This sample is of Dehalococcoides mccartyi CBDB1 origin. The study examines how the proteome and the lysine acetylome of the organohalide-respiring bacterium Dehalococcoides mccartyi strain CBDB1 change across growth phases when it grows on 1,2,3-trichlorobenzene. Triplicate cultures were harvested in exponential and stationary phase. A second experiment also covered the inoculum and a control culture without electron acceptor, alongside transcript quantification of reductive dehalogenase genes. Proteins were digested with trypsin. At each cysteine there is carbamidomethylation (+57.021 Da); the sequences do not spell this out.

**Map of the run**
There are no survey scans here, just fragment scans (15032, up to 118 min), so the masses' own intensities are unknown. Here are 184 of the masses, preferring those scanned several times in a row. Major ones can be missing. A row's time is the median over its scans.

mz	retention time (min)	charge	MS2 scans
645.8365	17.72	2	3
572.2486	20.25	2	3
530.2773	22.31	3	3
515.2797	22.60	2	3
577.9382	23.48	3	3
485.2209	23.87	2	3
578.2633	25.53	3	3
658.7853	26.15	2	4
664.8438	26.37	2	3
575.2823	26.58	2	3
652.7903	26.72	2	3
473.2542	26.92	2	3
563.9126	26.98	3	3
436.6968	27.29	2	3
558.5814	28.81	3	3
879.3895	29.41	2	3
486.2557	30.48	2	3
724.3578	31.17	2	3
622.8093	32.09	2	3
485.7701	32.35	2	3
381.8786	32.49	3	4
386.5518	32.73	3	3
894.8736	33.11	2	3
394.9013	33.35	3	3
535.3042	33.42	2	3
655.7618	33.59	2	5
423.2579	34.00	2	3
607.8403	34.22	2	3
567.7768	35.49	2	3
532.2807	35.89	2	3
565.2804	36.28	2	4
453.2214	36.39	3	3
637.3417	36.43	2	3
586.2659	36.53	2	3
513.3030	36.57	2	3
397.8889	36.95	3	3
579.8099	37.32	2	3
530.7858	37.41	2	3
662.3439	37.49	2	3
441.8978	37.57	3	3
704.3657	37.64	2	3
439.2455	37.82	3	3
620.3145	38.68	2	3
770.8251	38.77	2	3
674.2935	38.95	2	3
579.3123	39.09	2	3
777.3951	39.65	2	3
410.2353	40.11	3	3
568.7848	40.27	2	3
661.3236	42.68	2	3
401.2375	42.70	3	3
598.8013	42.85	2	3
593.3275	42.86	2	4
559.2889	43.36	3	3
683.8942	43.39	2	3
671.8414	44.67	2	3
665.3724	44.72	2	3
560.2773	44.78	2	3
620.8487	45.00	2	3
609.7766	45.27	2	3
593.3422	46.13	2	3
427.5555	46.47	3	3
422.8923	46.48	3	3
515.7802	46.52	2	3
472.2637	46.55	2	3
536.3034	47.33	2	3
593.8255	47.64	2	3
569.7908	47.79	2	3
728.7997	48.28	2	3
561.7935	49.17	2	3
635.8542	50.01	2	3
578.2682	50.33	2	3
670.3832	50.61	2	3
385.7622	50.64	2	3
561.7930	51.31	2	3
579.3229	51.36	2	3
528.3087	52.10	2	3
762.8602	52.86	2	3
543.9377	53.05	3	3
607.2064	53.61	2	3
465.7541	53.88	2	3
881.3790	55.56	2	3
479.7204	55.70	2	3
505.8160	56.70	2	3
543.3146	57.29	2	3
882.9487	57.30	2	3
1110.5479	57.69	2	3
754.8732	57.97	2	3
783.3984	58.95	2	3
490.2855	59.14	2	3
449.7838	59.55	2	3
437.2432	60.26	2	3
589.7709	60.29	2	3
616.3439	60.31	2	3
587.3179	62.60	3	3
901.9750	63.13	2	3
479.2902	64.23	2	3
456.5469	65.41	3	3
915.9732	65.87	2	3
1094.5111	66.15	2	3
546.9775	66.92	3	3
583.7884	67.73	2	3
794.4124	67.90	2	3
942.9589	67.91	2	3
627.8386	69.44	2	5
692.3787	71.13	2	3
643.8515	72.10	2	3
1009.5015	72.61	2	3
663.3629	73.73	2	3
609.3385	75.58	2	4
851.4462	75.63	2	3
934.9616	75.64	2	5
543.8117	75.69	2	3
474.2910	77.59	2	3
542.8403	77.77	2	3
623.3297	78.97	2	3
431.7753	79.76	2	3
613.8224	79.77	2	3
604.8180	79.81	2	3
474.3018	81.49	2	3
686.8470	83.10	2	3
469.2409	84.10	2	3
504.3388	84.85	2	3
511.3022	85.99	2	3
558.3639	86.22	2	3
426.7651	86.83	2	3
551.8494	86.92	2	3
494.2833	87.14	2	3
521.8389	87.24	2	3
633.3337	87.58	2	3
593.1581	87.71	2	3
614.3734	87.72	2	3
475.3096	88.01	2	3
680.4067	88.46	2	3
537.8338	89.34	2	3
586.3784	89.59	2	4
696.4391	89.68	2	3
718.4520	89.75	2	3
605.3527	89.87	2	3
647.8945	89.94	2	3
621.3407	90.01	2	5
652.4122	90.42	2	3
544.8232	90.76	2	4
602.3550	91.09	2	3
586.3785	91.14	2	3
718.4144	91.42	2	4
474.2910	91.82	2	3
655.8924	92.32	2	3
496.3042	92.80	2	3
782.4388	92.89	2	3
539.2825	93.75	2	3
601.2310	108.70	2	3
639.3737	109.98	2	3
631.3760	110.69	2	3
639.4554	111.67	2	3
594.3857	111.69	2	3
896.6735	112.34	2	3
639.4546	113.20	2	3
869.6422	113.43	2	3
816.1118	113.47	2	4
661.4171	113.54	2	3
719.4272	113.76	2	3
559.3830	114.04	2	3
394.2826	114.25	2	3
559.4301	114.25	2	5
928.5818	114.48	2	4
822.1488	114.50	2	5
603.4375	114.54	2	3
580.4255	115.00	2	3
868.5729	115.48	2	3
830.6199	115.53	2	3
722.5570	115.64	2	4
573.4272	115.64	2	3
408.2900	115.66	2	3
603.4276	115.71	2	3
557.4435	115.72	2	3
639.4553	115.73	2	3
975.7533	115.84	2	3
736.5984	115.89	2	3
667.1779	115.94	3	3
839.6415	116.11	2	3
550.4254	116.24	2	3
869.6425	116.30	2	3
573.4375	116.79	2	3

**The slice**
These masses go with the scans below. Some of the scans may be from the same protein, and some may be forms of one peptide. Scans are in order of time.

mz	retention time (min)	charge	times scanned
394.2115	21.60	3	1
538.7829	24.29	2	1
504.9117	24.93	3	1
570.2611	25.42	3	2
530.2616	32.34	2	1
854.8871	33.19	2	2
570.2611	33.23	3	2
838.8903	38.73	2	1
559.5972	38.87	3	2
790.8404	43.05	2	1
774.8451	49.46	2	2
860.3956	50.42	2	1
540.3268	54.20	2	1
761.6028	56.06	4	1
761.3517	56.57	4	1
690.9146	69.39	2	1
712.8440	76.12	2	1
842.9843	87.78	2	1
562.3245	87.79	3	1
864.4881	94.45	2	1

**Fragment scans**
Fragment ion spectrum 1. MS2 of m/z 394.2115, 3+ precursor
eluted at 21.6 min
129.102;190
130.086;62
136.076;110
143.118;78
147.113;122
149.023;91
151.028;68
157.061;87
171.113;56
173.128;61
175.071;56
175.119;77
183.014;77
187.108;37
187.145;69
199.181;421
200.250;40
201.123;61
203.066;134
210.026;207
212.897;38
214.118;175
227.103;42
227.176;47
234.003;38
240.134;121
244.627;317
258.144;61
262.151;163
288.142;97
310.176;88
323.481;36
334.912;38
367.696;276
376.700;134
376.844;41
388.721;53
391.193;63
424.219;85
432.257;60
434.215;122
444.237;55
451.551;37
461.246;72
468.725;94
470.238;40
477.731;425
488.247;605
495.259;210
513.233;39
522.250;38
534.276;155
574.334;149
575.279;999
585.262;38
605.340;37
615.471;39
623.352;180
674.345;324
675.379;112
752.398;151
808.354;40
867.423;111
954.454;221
ID: IISDEKANYK
Estimated confidence: 0.99
Source protein: Reductive dehalogenase (rdhA, A0A916KLH3)
Interpreted peaks:
ion	m/z
y8(2+)	477.731
a2	199.181
y6-H2O(2+)	367.696
y8	954.454
y4	495.259
y1-H2O	129.102
y5	623.352
y9(2+)	534.276
y6	752.398
y6(2+)	376.700
y7(2+)	434.215
y1	147.113
y7	867.423
imm Y	136.076
y8-H2O(2+)	468.725
y2	310.176
y3	424.219
y1-NH3	130.086
b2	227.176

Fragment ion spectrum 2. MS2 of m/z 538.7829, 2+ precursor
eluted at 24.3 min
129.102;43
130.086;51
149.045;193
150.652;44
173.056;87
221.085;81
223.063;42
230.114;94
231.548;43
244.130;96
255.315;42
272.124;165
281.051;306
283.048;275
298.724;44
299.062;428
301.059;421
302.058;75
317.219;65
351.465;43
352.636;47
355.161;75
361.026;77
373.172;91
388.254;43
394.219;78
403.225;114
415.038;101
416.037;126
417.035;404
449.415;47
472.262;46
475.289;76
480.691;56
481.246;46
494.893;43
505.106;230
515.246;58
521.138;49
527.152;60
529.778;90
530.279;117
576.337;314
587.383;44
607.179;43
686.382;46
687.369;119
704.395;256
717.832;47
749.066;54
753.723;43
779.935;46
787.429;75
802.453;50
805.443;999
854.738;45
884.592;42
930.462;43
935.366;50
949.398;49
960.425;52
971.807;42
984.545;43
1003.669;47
ID: DGVTQTSAGIK
Estimated confidence: 0.99
Source protein: Acyl-CoA synthetase (AMP-forming) / AMP-acid ligase (cbdbA1006, A0A916KMM5)
Interpreted peaks:
ion	m/z
y8	805.443
y6	576.337
y7	704.395
b3	272.124
y7-NH3	687.369
precursor-H2O(2+) isotope	530.279
y8(2+)	403.225
a3	244.130
TQ internal	230.114
b4	373.172
precursor-H2O(2+)	529.778
b2	173.056
y8-H2O(2+)	394.219
y5	475.289
y8-H2O	787.429
b4-H2O	355.161
y3	317.219
y1-NH3	130.086
y10-H2O(2+)	472.262
y7-H2O	686.382
b10	930.462
y1-H2O	129.102
y4	388.254

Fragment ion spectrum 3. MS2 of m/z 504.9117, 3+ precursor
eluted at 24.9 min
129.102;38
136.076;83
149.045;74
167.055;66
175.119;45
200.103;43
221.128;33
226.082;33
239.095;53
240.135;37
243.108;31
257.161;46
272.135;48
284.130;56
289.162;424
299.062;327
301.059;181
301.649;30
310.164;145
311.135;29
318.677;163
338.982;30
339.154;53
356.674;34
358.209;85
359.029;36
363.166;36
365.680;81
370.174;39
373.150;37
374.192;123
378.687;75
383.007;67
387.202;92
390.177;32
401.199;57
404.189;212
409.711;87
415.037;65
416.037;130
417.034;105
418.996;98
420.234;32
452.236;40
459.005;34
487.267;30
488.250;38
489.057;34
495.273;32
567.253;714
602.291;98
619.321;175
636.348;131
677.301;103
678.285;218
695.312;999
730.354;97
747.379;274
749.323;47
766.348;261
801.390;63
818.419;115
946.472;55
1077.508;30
ID: KQTFNQAQYDNR
Estimated confidence: 0.99
Source protein: Reductive dehalogenase (rdhA, A0A916KLH3)
Interpreted peaks:
ion	m/z
y5	695.312
y4	567.253
y2	289.162
b6	747.379
y6	766.348
y5-NH3	678.285
y3	404.189
b5	619.321
b5(2+)	310.164
b6(2+)	374.192
b7	818.419
y5-H2O	677.301
b5-NH3	602.291
b6-NH3	730.354
b7(2+)	409.711
b3	358.209
imm Y	136.076
b6-NH3(2+)	365.680
b7-NH3	801.390
b7-NH3(2+)	401.199
y4(2+)	284.130
b8	946.472
y5-H2O(2+)	339.154
y2-NH3	272.135
y6-NH3	749.323
b2	257.161
y1	175.119
QA internal	200.103
b4-NH3	488.250
b2-NH3	240.135
TFN internal	363.166
FNQ internal	390.177
NQ internal	243.108
b4-H2O	487.267
b5-NH3(2+)	301.649

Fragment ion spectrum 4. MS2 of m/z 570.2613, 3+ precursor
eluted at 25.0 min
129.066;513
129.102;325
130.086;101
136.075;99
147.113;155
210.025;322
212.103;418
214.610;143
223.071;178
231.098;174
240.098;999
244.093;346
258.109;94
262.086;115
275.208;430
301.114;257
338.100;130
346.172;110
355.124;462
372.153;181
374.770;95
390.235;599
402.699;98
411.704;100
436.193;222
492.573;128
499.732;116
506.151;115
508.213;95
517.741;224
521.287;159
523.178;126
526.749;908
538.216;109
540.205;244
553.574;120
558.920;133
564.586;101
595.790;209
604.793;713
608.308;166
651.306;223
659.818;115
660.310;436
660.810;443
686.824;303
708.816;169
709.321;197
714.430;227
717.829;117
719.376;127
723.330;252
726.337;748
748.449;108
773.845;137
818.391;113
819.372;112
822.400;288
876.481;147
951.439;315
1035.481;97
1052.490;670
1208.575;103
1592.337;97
ID: EQDQGVTEVDW(+31.99)DKK
Estimated confidence: 0.90
Source protein: Reductive dehalogenase (rdhA, A0A916KLH3)
Interpreted peaks:
ion	m/z
b2-H2O	240.098
y8(2+)	526.749
y12(2+)	726.337
y10(2+)	604.793
y8	1052.490
y3	390.235
b3-H2O	355.124
y11-NH3(2+) isotope	660.810
y11-NH3(2+)	660.310
y2	275.208
QD internal	244.093
y1-H2O	129.102
y7	951.439
y6	822.400
DQG internal	301.114
y5	723.330
b5-H2O	540.205
y8-H2O(2+)	517.741
y10-H2O(2+)	595.790
QDQ internal	372.153
TE internal	231.098
y4	608.308
y1	147.113
y12-NH3(2+)	717.829
y11-H2O(2+)	659.818
y10	1208.575
precursor-NH3(3+)	564.586
y1-NH3	130.086
y6(2+)	411.704
y6-H2O(2+)	402.699
b2	258.109

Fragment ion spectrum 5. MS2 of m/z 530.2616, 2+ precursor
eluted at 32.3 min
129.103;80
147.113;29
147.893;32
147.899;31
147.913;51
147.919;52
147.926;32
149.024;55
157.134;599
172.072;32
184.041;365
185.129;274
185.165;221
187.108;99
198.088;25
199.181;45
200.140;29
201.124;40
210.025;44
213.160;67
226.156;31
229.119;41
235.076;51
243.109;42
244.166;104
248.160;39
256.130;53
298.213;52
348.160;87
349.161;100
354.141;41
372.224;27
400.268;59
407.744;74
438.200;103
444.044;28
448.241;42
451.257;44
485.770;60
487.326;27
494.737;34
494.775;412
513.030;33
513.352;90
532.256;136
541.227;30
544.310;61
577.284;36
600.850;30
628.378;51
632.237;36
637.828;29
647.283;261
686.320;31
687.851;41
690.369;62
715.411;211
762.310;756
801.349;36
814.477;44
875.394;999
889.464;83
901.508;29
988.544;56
ID: ALLDDCQPK
Estimated confidence: 0.99
Source protein: Acyl-CoA synthetase (AMP-forming) / AMP-acid ligase (cbdbA1006, A0A916KMM5)
Interpreted peaks:
ion	m/z
y7	875.394
y6	762.310
a2	157.134
b2	185.129
y5	647.283
y4	532.256
y2	244.166
y7(2+)	438.200
y1-H2O	129.103
b3	298.213
LD internal	229.119
LD-CO internal	201.124
y2-H2O	226.156
y1	147.113
y3	372.224

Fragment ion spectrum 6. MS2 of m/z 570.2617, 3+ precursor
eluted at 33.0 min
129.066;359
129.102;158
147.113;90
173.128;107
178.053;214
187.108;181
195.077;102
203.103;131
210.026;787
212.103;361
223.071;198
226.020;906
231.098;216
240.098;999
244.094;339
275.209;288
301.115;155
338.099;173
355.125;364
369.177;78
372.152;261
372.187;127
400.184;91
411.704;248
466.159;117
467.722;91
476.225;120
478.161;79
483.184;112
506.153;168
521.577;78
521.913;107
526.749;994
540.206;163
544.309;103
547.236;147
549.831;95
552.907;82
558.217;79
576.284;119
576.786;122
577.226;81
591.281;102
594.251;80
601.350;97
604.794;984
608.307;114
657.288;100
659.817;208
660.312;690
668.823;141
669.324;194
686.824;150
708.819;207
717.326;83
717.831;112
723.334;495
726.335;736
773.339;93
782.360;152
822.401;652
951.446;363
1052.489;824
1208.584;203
Same precursor as scan 4, but 8 min later. The peaks in common include that scan's y6, y6(2+), y7, y8, y8(2+), y10, y10(2+) and y12(2+).
ID: EQDQGVTEVDW(+31.99)DKK
Estimated confidence: 0.90
Source protein: Reductive dehalogenase (rdhA, A0A916KLH3)
Interpreted peaks:
ion	m/z
b2-H2O	240.098
y8(2+)	526.749
y10(2+)	604.794
y8	1052.489
y12(2+)	726.335
y11-NH3(2+)	660.312
y6	822.401
y5	723.334
b3-H2O	355.125
y7	951.446
QD internal	244.094
y2	275.209
QDQ internal	372.152
y6(2+)	411.704
TE internal	231.098
y11-H2O(2+)	659.817
y10	1208.584
y11(2+) isotope	669.324
y3-NH3(2+)	187.108
b5-H2O	540.206
y1-H2O	129.102
DQG internal	301.115
y11(2+)	668.823
TE-CO internal	203.103
y9(2+) isotope	576.786
y7(2+)	476.225
y9(2+)	576.284
y4	608.307
b4-H2O	483.184
y12-NH3(2+)	717.831
y4-NH3	591.281
b6	657.288
DQGV internal	400.184
y1	147.113
y12-H2O(2+)	717.326
DW(+31.99)DK internal	577.226
b5	558.217

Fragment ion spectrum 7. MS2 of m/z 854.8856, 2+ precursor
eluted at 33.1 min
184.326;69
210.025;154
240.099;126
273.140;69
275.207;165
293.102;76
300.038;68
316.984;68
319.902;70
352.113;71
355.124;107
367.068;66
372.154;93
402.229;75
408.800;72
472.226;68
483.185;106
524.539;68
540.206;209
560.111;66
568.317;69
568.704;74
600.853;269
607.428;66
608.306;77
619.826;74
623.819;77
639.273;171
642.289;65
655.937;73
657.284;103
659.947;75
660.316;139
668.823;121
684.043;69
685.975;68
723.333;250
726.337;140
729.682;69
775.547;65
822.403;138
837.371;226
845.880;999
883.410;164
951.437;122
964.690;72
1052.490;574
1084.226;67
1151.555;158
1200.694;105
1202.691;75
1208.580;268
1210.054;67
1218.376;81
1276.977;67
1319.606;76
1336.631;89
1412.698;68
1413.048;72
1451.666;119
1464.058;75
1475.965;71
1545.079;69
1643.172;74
Same neutral mass as scan 4, at another charge, but 8 min later. The peaks in common include scan 4's y2, y4, y5, y6, y7, y8, y10 and y12(2+).
ID: EQDQGVTEVDW(+31.99)DKK
Estimated confidence: 0.90
Source protein: Reductive dehalogenase (rdhA, A0A916KLH3)
Interpreted peaks:
ion	m/z
precursor-H2O(2+)	845.880
y8	1052.490
y10	1208.580
y5	723.333
b5-H2O	540.206
b6-H2O	639.273
y2	275.207
y9	1151.555
y12(2+)	726.337
y11-NH3(2+)	660.316
y6	822.403
b2-H2O	240.099
y7	951.437
y11(2+)	668.823
y12	1451.666
b3-H2O	355.124
b4-H2O	483.185
b6	657.284
QDQ internal	372.154
y11	1336.631
y4	608.306
y11-NH3	1319.606

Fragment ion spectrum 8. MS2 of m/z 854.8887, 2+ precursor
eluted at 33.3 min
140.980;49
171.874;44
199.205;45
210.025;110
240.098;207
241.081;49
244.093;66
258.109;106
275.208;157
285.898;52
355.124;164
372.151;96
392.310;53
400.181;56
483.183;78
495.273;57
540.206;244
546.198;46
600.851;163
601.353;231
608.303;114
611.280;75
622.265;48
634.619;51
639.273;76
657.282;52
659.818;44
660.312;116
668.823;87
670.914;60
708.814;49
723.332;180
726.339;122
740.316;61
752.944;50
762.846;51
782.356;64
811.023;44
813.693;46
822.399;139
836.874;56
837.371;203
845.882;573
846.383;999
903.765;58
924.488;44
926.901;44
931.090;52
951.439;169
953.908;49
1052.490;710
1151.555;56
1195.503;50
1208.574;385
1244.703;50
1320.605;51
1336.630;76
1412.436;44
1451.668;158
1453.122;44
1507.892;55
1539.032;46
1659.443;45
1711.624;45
Same neutral mass as scan 6, in a different charge state and at about the same time. Recurring here: that scan's y4, y5, y6, y7, y8, y10, y11(2+) and y12(2+).
ID: EQDQGVTEVDW(+31.99)DKK
Estimated confidence: 0.90
Source protein: Reductive dehalogenase (rdhA, A0A916KLH3)
Interpreted peaks:
ion	m/z
precursor-NH3(2+)	846.383
y8	1052.490
precursor-H2O(2+)	845.882
y10	1208.574
b5-H2O	540.206
b2-H2O	240.098
y5	723.332
y7	951.439
b3-H2O	355.124
y12	1451.668
y2	275.208
y6	822.399
y12(2+)	726.339
y11-NH3(2+)	660.312
y4	608.303
b2	258.109
QDQ internal	372.151
y11(2+)	668.823
b4-H2O	483.183
y11	1336.630
b6-H2O	639.273
QD internal	244.093
b7-H2O	740.316
y9	1151.555
DQGV internal	400.181
b6	657.282
b2-NH3	241.081
y11-H2O(2+)	659.818

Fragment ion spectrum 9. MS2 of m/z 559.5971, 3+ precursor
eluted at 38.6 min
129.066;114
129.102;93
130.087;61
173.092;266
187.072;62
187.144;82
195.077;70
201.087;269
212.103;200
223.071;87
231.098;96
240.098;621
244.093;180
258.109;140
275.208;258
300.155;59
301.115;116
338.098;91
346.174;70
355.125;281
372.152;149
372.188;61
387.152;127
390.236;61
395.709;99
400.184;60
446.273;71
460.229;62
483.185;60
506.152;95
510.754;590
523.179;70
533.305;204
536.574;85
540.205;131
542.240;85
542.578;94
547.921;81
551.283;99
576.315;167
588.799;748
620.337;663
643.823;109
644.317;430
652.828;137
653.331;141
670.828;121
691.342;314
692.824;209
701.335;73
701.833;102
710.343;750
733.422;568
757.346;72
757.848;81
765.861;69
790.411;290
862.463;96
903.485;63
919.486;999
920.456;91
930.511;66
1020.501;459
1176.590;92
Against scan 7, this peptide measures about 31.99 Da lighter. Shared peaks include that scan's y2. Moved by the same mass: scan 7's y4 to 576.315, y5 to 691.342, y6 to 790.411, y8 to 1020.501, y10 to 1176.590.
ID: EQDQGVTEVDWDKK
Estimated confidence: 0.99
Source protein: Reductive dehalogenase (rdhA, A0A916KLH3)
Interpreted peaks:
ion	m/z
y12(2+)	710.343
y10(2+)	588.799
b2-H2O	240.098
y8(2+)	510.754
y8	1020.501
y11-NH3(2+)	644.317
y5	691.342
y6	790.411
b3-H2O	355.125
y2	275.208
QD internal	244.093
y4	576.315
QDQ internal	372.152
y11(2+) isotope	653.331
b2	258.109
y11(2+)	652.828
b5-H2O	540.205
DQG internal	301.115
y11-H2O(2+)	643.823
y12-NH3(2+)	701.833
y6(2+)	395.709
y9-H2O(2+)	551.283
TE internal	231.098
y1-H2O	129.102
y10	1176.590
y12-H2O(2+)	701.335
y5(2+)	346.174
y13-NH3(2+)	765.861
y7(2+)	460.229
y1-NH3	130.087
y3	390.236
DQGV internal	400.184
b4-H2O	483.185

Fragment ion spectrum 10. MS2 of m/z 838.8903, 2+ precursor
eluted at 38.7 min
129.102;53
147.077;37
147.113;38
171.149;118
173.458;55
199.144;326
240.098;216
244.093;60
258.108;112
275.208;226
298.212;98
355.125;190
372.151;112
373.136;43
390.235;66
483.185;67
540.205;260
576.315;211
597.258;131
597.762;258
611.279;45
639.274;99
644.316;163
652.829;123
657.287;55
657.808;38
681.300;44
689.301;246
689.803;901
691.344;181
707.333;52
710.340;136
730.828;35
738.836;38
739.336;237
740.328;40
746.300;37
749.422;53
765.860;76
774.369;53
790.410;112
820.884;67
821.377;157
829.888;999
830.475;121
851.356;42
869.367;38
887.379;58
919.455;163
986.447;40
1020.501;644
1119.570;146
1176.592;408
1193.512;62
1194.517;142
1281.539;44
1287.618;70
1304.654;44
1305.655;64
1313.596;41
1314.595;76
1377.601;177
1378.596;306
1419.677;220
Same neutral mass as scan 9, in a different charge state and at about the same time. Recurring here: that scan's y3, y4, y5, y6, y8, y10, y11(2+) and y12(2+).
ID: EQDQGVTEVDWDKK
Estimated confidence: 0.99
Source protein: Reductive dehalogenase (rdhA, A0A916KLH3)
Interpreted peaks:
ion	m/z
precursor-H2O(2+)	829.888
y8	1020.501
y10	1176.592
b5-H2O	540.205
y2	275.208
y12	1419.677
b2-H2O	240.098
y4	576.315
b3-H2O	355.125
y5	691.344
y7	919.455
y11-NH3(2+)	644.316
y9	1119.570
y12(2+)	710.340
y11(2+)	652.829
y6	790.410
b2	258.108
QDQ internal	372.151
b6-H2O	639.274
y13-NH3(2+)	765.860
y11-NH3	1287.618
b4-H2O	483.185
y3	390.235
y11 isotope	1305.655
QD internal	244.093
b8	887.379
b6	657.287
y1-H2O	129.102
y13(2+)	774.369
y11	1304.654
b3	373.136
b9	986.447
b7-H2O	740.328
b8-H2O	869.367
y1	147.113

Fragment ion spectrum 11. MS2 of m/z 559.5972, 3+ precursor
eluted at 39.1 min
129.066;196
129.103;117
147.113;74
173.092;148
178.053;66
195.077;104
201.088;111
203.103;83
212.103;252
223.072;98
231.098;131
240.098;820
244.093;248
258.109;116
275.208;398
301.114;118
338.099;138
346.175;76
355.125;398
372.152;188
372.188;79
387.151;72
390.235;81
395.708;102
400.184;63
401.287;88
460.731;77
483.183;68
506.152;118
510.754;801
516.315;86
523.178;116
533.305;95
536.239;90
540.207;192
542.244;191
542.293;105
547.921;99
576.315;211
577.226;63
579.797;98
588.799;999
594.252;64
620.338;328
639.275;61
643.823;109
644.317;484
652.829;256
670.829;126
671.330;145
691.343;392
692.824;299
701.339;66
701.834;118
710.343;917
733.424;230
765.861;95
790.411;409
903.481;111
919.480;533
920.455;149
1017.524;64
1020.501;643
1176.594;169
The same precursor as scan 9. Recurring here: that scan's y6, y6(2+), y8, y8(2+), y10, y10(2+), y11(2+) and y12(2+).
ID: EQDQGVTEVDWDKK
Estimated confidence: 0.99
Source protein: Reductive dehalogenase (rdhA, A0A916KLH3)
Interpreted peaks:
ion	m/z
y10(2+)	588.799
y12(2+)	710.343
b2-H2O	240.098
y8(2+)	510.754
y8	1020.501
y11-NH3(2+)	644.317
y6	790.411
y2	275.208
b3-H2O	355.125
y5	691.343
y11(2+)	652.829
QD internal	244.093
y4	576.315
b5-H2O	540.207
QDQ internal	372.152
y10	1176.594
TE internal	231.098
DQG internal	301.114
y12-NH3(2+)	701.834
y1-H2O	129.103
b2	258.109
y11-H2O(2+)	643.823
y6(2+)	395.708
y10-H2O(2+)	579.797
y13-NH3(2+)	765.861
TE-CO internal	203.103
y3	390.235
y5(2+)	346.175
y1	147.113
b4-H2O	483.183
y12-H2O(2+)	701.339
DQGV internal	400.184
b6-H2O	639.275

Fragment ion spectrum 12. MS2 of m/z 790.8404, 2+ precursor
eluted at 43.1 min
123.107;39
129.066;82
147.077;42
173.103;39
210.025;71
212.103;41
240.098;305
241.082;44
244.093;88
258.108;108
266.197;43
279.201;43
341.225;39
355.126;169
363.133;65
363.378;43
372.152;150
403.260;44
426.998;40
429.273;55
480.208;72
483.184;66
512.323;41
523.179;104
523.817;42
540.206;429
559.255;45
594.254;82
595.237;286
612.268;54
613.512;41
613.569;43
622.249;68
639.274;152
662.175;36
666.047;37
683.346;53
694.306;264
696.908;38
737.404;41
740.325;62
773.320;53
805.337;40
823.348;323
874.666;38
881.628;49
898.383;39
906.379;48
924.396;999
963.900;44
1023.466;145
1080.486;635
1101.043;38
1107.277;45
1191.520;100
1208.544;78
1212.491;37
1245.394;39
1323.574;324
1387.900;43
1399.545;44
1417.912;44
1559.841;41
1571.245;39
Against scan 7, this peptide measures about 128.09 Da lighter. Shifted by that mass: that scan's y4 to 480.208 (y3 here), y5 to 595.237 (y4 here), y6 to 694.306 (y5 here), y7 to 823.348 (y6 here), y8 to 924.396 (y7 here).
ID: EQDQGVTEVDW(+31.99)DK
Estimated confidence: 0.90
Source protein: Reductive dehalogenase (rdhA, A0A916KLH3)
Interpreted peaks:
ion	m/z
y7	924.396
y9	1080.486
b5-H2O	540.206
y11	1323.574
y6	823.348
b2-H2O	240.098
y4	595.237
y5	694.306
b3-H2O	355.126
b6-H2O	639.274
QDQ internal	372.152
y8	1023.466
b2	258.108
y10-NH3	1191.520
QD internal	244.093
y10	1208.544
y3	480.208
b4-H2O	483.184
b7-H2O	740.325
y7-H2O	906.379
b2-NH3	241.082
y6-H2O	805.337

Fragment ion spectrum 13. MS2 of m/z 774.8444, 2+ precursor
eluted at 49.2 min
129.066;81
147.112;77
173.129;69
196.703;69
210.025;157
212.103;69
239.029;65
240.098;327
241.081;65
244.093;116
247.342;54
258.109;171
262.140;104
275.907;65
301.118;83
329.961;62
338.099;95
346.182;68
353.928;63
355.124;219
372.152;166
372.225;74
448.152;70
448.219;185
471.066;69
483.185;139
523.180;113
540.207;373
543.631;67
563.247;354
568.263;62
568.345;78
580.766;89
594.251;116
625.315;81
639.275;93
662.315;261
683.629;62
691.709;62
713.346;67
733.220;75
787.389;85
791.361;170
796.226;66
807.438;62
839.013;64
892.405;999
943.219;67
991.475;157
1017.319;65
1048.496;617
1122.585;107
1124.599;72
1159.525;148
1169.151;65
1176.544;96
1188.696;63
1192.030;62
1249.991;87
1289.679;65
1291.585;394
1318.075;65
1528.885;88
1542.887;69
Relative to scan 12, the neutral mass is about 31.99 Da lighter. The peaks in common include that scan's b2. Moved by the same mass: that scan's y3 to 448.219, y4 to 563.247, y5 to 662.315, y6 to 791.361, y7 to 892.405.
ID: EQDQGVTEVDWDK
Estimated confidence: 0.99
Source protein: Reductive dehalogenase (rdhA, A0A916KLH3)
Interpreted peaks:
ion	m/z
y7	892.405
y9	1048.496
y11	1291.585
b5-H2O	540.207
y4	563.247
b2-H2O	240.098
y5	662.315
b3-H2O	355.124
y3	448.219
b2	258.109
y6	791.361
QDQ internal	372.152
y8	991.475
y10-NH3	1159.525
b4-H2O	483.185
QD internal	244.093
y2	262.140
y10	1176.544
b6-H2O	639.275
y1	147.112
b2-NH3	241.081

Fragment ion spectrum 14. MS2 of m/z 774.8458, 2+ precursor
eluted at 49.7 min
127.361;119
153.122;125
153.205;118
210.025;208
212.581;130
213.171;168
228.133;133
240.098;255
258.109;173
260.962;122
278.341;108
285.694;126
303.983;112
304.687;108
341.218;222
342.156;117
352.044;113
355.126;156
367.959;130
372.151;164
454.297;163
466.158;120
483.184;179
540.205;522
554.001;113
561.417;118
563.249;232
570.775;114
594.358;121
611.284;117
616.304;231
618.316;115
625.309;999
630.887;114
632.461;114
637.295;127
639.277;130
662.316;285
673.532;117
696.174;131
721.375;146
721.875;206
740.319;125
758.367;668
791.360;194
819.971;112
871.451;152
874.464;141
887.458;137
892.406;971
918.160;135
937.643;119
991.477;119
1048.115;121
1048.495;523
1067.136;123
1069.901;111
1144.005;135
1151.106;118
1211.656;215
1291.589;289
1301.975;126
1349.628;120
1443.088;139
Same precursor as scan 13. Recurring here: scan 13's b2, y4, y5, y6, y7, y8, y9 and y11.
ID: EQDQGVTEVDWDK
Estimated confidence: 0.99
Source protein: Reductive dehalogenase (rdhA, A0A916KLH3)
Interpreted peaks:
ion	m/z
y7	892.406
y9	1048.495
b5-H2O	540.205
y11	1291.589
y5	662.316
b2-H2O	240.098
y4	563.249
y6	791.360
b4-H2O	483.184
b2	258.109
QDQ internal	372.151
b3-H2O	355.126
b6-H2O	639.277
y11-H2O(2+)	637.295
b7-H2O	740.319
y8	991.477

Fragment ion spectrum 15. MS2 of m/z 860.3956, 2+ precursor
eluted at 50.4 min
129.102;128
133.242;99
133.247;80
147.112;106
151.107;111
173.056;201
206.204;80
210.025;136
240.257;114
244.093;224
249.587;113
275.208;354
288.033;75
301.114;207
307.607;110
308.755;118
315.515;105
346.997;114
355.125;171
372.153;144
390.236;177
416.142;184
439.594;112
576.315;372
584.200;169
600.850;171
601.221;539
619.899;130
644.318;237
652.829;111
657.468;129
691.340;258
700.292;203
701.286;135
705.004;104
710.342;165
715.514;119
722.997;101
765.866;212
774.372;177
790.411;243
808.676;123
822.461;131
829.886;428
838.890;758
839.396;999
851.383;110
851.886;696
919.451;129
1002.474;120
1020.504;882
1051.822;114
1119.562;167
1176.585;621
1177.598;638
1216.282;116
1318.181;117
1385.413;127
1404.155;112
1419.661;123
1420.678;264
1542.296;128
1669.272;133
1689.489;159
Against scan 11, the neutral mass is about 43.01 Da heavier. The peaks in common include that scan's y3, y4, y5, y6, y8, y10, y11(2+) and y12(2+). Shifted by that mass: that scan's b2 to 301.114.
ID: (+43.01)-EQDQGVTEVDWDKK
Estimated confidence: 0.90
Source protein: Reductive dehalogenase (rdhA, A0A916KLH3)
Interpreted peaks:
ion	m/z
y8	1020.504
precursor-NH3(2+)	851.886
y10 isotope	1177.598
y10	1176.585
b5	601.221
y4	576.315
y2	275.208
y5	691.340
y6	790.411
y11-NH3(2+)	644.318
QD internal	244.093
y13-NH3(2+)	765.866
b2	301.114
b6	700.292
b1	173.056
b3	416.142
y13(2+)	774.372
y3	390.236
b5-NH3	584.200
y9	1119.562
y12(2+)	710.342
QDQ internal	372.153
y7	919.451
y1-H2O	129.102
y12	1419.661
y11(2+)	652.829
precursor-H2O(2+)	851.383
y1	147.112

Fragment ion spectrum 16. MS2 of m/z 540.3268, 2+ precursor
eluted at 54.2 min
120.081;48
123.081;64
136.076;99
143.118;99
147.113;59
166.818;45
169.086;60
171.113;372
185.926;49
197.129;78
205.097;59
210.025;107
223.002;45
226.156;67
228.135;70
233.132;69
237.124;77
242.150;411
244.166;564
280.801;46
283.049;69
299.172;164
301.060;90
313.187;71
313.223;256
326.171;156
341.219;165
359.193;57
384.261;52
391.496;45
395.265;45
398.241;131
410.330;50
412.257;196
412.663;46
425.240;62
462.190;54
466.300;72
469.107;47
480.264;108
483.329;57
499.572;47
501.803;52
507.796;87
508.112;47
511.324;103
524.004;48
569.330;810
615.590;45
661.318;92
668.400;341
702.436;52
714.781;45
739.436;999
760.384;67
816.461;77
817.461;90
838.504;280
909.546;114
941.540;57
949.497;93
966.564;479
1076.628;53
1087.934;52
ID: IGAVAVPLDPK
Estimated confidence: 0.99
Source protein: Acyl-CoA synthetase (AMP-forming) / AMP-acid ligase (cbdbA1006, A0A916KMM5)
Interpreted peaks:
ion	m/z
y7	739.436
y5	569.330
y2	244.166
y10	966.564
b3	242.150
b2	171.113
y6	668.400
y8	838.504
a4	313.223
b5	412.257
b4	341.219
GAVA internal	299.172
PLD internal	326.171
y9	909.546
b6	511.324
a2	143.118
VP internal	197.129
GAV internal	228.135
y2-H2O	226.156
VPLD internal	425.240
y1	147.113
a6	483.329
y3	359.193
a5	384.261

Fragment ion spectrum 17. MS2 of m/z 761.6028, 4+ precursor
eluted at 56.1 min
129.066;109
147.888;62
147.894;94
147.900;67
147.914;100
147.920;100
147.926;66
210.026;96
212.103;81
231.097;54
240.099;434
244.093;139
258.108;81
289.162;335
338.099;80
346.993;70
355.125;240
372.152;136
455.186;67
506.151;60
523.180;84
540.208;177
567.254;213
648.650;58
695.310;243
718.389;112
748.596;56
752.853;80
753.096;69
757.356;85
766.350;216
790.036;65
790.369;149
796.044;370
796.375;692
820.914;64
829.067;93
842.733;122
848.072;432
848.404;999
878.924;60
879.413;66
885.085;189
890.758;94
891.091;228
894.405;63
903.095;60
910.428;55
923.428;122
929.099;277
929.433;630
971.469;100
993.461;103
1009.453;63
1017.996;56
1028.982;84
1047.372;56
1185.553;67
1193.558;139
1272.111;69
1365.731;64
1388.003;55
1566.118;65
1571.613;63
ID: EQDQGVTEVDWDKKQTFNQAQYDNR with an M+1 precursor
Estimated confidence: 0.99
Source protein: Reductive dehalogenase (rdhA, A0A916KLH3)
Interpreted peaks:
ion	m/z
y21(3+) isotope	848.404
y19(3+) isotope	796.375
y23(3+) isotope	929.433
b2-H2O	240.099
y21(3+)	848.072
y19(3+)	796.044
y2	289.162
y23(3+)	929.099
y5	695.310
b3-H2O	355.125
y22(3+) isotope	891.091
y6	766.350
y4	567.254
b5-H2O	540.208
y19(2+)	1193.558
QDQ internal	372.152
y15(2+)	971.469
y22(3+)	890.758
y20(3+)	829.067
y16(2+)	1028.982
b2	258.108
y13(2+)	820.914
y7	894.405
b17-NH3(2+)	1009.453

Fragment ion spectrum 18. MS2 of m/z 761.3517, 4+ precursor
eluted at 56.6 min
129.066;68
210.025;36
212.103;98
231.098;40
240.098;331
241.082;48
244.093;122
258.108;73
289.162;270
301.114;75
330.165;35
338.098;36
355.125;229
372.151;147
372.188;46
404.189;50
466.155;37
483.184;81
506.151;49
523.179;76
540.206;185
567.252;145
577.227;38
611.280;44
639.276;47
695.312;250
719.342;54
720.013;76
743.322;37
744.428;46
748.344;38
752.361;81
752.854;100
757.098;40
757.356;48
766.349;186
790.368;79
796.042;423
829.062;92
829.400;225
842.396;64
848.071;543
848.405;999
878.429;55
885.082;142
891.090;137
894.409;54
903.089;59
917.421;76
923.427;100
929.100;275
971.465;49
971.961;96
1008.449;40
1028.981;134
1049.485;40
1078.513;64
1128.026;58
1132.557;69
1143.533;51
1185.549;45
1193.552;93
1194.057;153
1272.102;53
Relative to scan 11, the neutral mass is about 1365.61 Da heavier. The peaks in common include that scan's b2. Shifted by that mass, divided by the ion's charge: that scan's y5(2+) to 1028.981 (y16(2+) here), y6(2+) to 1078.513 (y17(2+) here), y8(2+) to 1193.552 (y19(2+) here).
ID: EQDQGVTEVDWDKKQTFNQAQYDNR
Estimated confidence: 0.99
Source protein: Reductive dehalogenase (rdhA, A0A916KLH3)
Interpreted peaks:
ion	m/z
y21(3+) isotope	848.405
y21(3+)	848.071
y19(3+)	796.042
b2-H2O	240.098
y23(3+)	929.100
y2	289.162
y5	695.312
b3-H2O	355.125
y20(3+) isotope	829.400
y6	766.349
b5-H2O	540.206
y19(2+) isotope	1194.057
QDQ internal	372.151
y4	567.252
y16(2+)	1028.981
QD internal	244.093
y15(2+) isotope	971.961
y19(2+)	1193.552
y20(3+)	829.062
b4-H2O	483.184
DQG internal	301.114
b2	258.108
y17(2+)	1078.513
y14(2+)	878.429
y17(3+)	719.342
y7	894.409
y3	404.189
y15(2+)	971.465
precursor-NH3(4+) isotope	757.356
b2-NH3	241.082
b6-H2O	639.276
TE internal	231.098
precursor-NH3(4+)	757.098
y8	1008.449
y6-H2O	748.344
VTE internal	330.165

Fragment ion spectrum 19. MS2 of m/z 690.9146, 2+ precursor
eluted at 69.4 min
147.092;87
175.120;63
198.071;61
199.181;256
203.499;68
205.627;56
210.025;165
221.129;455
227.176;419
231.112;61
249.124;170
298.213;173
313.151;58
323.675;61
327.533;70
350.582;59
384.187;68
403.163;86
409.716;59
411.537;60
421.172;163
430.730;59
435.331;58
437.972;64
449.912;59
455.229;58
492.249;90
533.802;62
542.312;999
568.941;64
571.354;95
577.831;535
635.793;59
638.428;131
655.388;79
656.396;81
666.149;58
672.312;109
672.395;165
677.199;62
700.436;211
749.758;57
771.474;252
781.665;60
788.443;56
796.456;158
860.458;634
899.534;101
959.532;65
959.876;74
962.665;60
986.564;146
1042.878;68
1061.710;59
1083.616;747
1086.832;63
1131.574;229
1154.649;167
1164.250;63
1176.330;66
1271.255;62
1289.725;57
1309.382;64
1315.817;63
ID: LLAPSQAGEIIIR
Estimated confidence: 0.99
Source protein: Acyl-CoA synthetase (AMP-forming) / AMP-acid ligase (cbdbA1006, A0A916KMM5)
Interpreted peaks:
ion	m/z
y10(2+)	542.312
y10	1083.616
y11(2+)	577.831
b2	227.176
a2	199.181
y7	771.474
y6	700.436
b3	298.213
y11	1154.649
y9	986.564
y8	899.534
APSQ internal	384.187
y1	175.120
y10-NH3(2+)	533.802
PSQ internal	313.151

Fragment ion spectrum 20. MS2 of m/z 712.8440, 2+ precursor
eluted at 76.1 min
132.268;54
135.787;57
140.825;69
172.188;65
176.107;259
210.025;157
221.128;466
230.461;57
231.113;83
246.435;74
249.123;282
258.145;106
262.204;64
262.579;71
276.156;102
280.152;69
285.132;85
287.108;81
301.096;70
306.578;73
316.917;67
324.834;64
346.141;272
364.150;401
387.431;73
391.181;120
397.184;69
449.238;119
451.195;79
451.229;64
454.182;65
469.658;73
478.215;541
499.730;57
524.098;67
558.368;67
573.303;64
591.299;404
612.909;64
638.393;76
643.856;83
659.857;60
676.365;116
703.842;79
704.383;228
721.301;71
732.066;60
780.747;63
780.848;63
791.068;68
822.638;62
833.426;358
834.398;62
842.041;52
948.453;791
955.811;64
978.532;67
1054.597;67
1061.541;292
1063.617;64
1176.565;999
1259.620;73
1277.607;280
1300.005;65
ID: FTDLDEIISDEK
Estimated confidence: 0.99
Source protein: Reductive dehalogenase (rdhA, A0A916KLH3)
Interpreted peaks:
ion	m/z
y10	1176.565
y8	948.453
y4	478.215
a2	221.128
y5	591.299
b3	364.150
y7	833.426
y9	1061.541
b2	249.123
y11	1277.607
b3-H2O	346.141
y6	704.383
y3	391.181
y2-H2O	258.145
y2	276.156
b2-H2O	231.113
precursor-H2O(2+)	703.842
b6	721.301

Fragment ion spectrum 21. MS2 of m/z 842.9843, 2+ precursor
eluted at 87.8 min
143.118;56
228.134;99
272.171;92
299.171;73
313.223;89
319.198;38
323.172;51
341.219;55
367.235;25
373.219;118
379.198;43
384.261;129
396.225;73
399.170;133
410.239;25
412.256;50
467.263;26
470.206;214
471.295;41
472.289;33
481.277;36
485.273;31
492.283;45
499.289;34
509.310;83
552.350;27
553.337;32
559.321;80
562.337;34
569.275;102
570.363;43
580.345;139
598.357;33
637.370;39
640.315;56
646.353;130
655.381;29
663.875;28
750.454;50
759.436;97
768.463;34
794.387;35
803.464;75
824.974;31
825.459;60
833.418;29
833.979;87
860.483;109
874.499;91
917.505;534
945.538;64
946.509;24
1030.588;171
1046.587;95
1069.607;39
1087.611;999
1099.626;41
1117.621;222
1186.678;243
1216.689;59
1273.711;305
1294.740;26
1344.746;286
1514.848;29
ID: GIGLASVGLGTLSSVTPR
Estimated confidence: 0.99
Source protein: Reductive dehalogenase (rdhA, A0A916KLH3)
Interpreted peaks:
ion	m/z
y11	1087.611
y9	917.505
y13	1273.711
y14	1344.746
y12	1186.678
y10	1030.588
b7-H2O	580.345
y6	646.353
a5	384.261
y3	373.219
y8	860.483
b3	228.134
y7	759.436
y2	272.171
a4	313.223
precursor-H2O(2+)	833.979
y5	559.321
a2	143.118
b4	341.219
b9-H2O	750.454
b5	412.256
a7	570.363
a6	471.295
y11-H2O	1069.607
b6-H2O	481.277
b6	499.289
b9	768.463
b7	598.357
y4	472.289
b8	655.381
y16	1514.848
y14-H2O(2+)	663.875
b15-H2O	1294.740

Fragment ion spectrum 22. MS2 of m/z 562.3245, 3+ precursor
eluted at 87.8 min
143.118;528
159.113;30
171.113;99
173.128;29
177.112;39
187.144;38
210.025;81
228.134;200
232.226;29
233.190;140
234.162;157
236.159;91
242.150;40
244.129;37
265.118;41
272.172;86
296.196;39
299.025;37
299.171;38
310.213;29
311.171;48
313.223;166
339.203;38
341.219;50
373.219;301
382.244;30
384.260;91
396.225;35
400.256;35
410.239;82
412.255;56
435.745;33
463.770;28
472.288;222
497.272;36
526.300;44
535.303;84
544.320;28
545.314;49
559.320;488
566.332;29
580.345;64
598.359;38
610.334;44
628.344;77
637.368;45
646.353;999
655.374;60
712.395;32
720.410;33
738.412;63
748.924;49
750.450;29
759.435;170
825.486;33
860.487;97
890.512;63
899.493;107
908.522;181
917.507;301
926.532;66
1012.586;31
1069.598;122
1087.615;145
Same neutral mass as scan 21, in a different charge state and at about the same time. The peaks in common include that scan's y3, y4, y5, y6, y7, y8, y9 and y11.
ID: GIGLASVGLGTLSSVTPR
Estimated confidence: 0.99
Source protein: Reductive dehalogenase (rdhA, A0A916KLH3)
Interpreted peaks:
ion	m/z
y6	646.353
a2	143.118
y5	559.320
y9	917.507
y3	373.219
y4	472.288
b3	228.134
b11-H2O	908.522
y7	759.435
a4	313.223
y11	1087.615
y11-H2O	1069.598
y9-H2O	899.493
b2	171.113
y8	860.487
a5	384.260
y2	272.172
y11-H2O(2+)	535.303
y6-H2O	628.344
b11	926.532
b7-H2O	580.345
b8	655.374
b5	412.255
b4	341.219
y16-H2O(2+)	748.924
GLA internal	242.150
b7	598.359
SVG internal	244.129
y15-H2O(2+)	720.410
b10	825.486
y10-H2O	1012.586
b9-H2O	750.450

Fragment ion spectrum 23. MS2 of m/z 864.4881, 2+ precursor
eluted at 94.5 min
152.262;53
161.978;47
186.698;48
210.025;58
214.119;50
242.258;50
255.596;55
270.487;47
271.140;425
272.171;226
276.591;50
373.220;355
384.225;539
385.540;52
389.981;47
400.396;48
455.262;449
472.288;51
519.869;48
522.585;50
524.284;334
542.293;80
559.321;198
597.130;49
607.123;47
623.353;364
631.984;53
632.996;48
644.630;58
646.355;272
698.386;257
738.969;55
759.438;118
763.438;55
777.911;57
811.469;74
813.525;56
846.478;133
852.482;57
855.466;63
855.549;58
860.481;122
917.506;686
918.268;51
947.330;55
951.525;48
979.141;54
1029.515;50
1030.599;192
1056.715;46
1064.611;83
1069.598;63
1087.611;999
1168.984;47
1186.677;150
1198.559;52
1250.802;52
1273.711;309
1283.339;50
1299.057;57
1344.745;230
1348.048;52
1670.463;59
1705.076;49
Relative to scan 21, the neutral mass is about 43.01 Da heavier. The peaks in common include that scan's y7, y8, y9, y10, y11, y12, y13 and y14. Shifted by that mass: scan 21's b3 to 271.140, b4 to 384.225, b5 to 455.262, b6 to 542.293, b8 to 698.386.
ID: (+43.01)-GIGLASVGLGTLSSVTPR
Estimated confidence: 0.90
Source protein: Reductive dehalogenase (rdhA, A0A916KLH3)
Interpreted peaks:
ion	m/z
y11	1087.611
y9	917.506
b4	384.225
b5	455.262
b3	271.140
b7-H2O	623.353
y3	373.220
b6-H2O	524.284
y13	1273.711
y6	646.355
b8	698.386
y14	1344.745
y2	272.171
y5	559.321
y10	1030.599
y12	1186.677
y8	860.481
y7	759.438
b12-H2O	1064.611
b6	542.293
b9	811.469
y11-H2O	1069.598
y4	472.288
b2	214.119
b11-H2O	951.525

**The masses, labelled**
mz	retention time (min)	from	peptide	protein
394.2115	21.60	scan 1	IISDEKANYK	rdhA
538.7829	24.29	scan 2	DGVTQTSAGIK	Acyl-CoA synthetase (AMP-forming) / AMP-acid ligase (A0A916KMM5)
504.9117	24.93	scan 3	KQTFNQAQYDNR	rdhA
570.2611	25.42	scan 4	EQDQGVTEVDW(+31.99)DKK	rdhA
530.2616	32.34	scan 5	ALLDDCQPK	Acyl-CoA synthetase (AMP-forming) / AMP-acid ligase (A0A916KMM5)
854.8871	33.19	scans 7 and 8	EQDQGVTEVDW(+31.99)DKK	rdhA
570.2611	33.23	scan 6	EQDQGVTEVDW(+31.99)DKK	rdhA
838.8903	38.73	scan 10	EQDQGVTEVDWDKK	rdhA
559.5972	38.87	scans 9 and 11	EQDQGVTEVDWDKK	rdhA
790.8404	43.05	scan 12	EQDQGVTEVDW(+31.99)DK	rdhA
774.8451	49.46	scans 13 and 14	EQDQGVTEVDWDK	rdhA
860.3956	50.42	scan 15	(+43.01)-EQDQGVTEVDWDKK	rdhA
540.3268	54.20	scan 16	IGAVAVPLDPK	Acyl-CoA synthetase (AMP-forming) / AMP-acid ligase (A0A916KMM5)
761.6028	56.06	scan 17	EQDQGVTEVDWDKKQTFNQAQYDNR with an M+1 precursor	rdhA
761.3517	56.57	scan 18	EQDQGVTEVDWDKKQTFNQAQYDNR	rdhA
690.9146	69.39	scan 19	LLAPSQAGEIIIR	Acyl-CoA synthetase (AMP-forming) / AMP-acid ligase (A0A916KMM5)
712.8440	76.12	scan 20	FTDLDEIISDEK	rdhA
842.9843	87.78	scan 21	GIGLASVGLGTLSSVTPR	rdhA
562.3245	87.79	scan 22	GIGLASVGLGTLSSVTPR	rdhA
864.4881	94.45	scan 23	(+43.01)-GIGLASVGLGTLSSVTPR	rdhA

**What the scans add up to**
- Scans 1, 3, 4, 6, 7, 8, 9, 10, 11, 12, 13, 14, 15, 17, 18, 20, 21, 22 and 23: 7 peptides of Reductive dehalogenase (rdhA, A0A916KLH3). These scans cover residues 16-49 and 56-80 of its 496 residues.
- Scans 2, 5, 16 and 19: 4 peptides of Acyl-CoA synthetase (AMP-forming) / AMP-acid ligase (cbdbA1006, A0A916KMM5). These scans cover residues 74-84, 92-100, 349-361 and 457-467 of its 505 residues.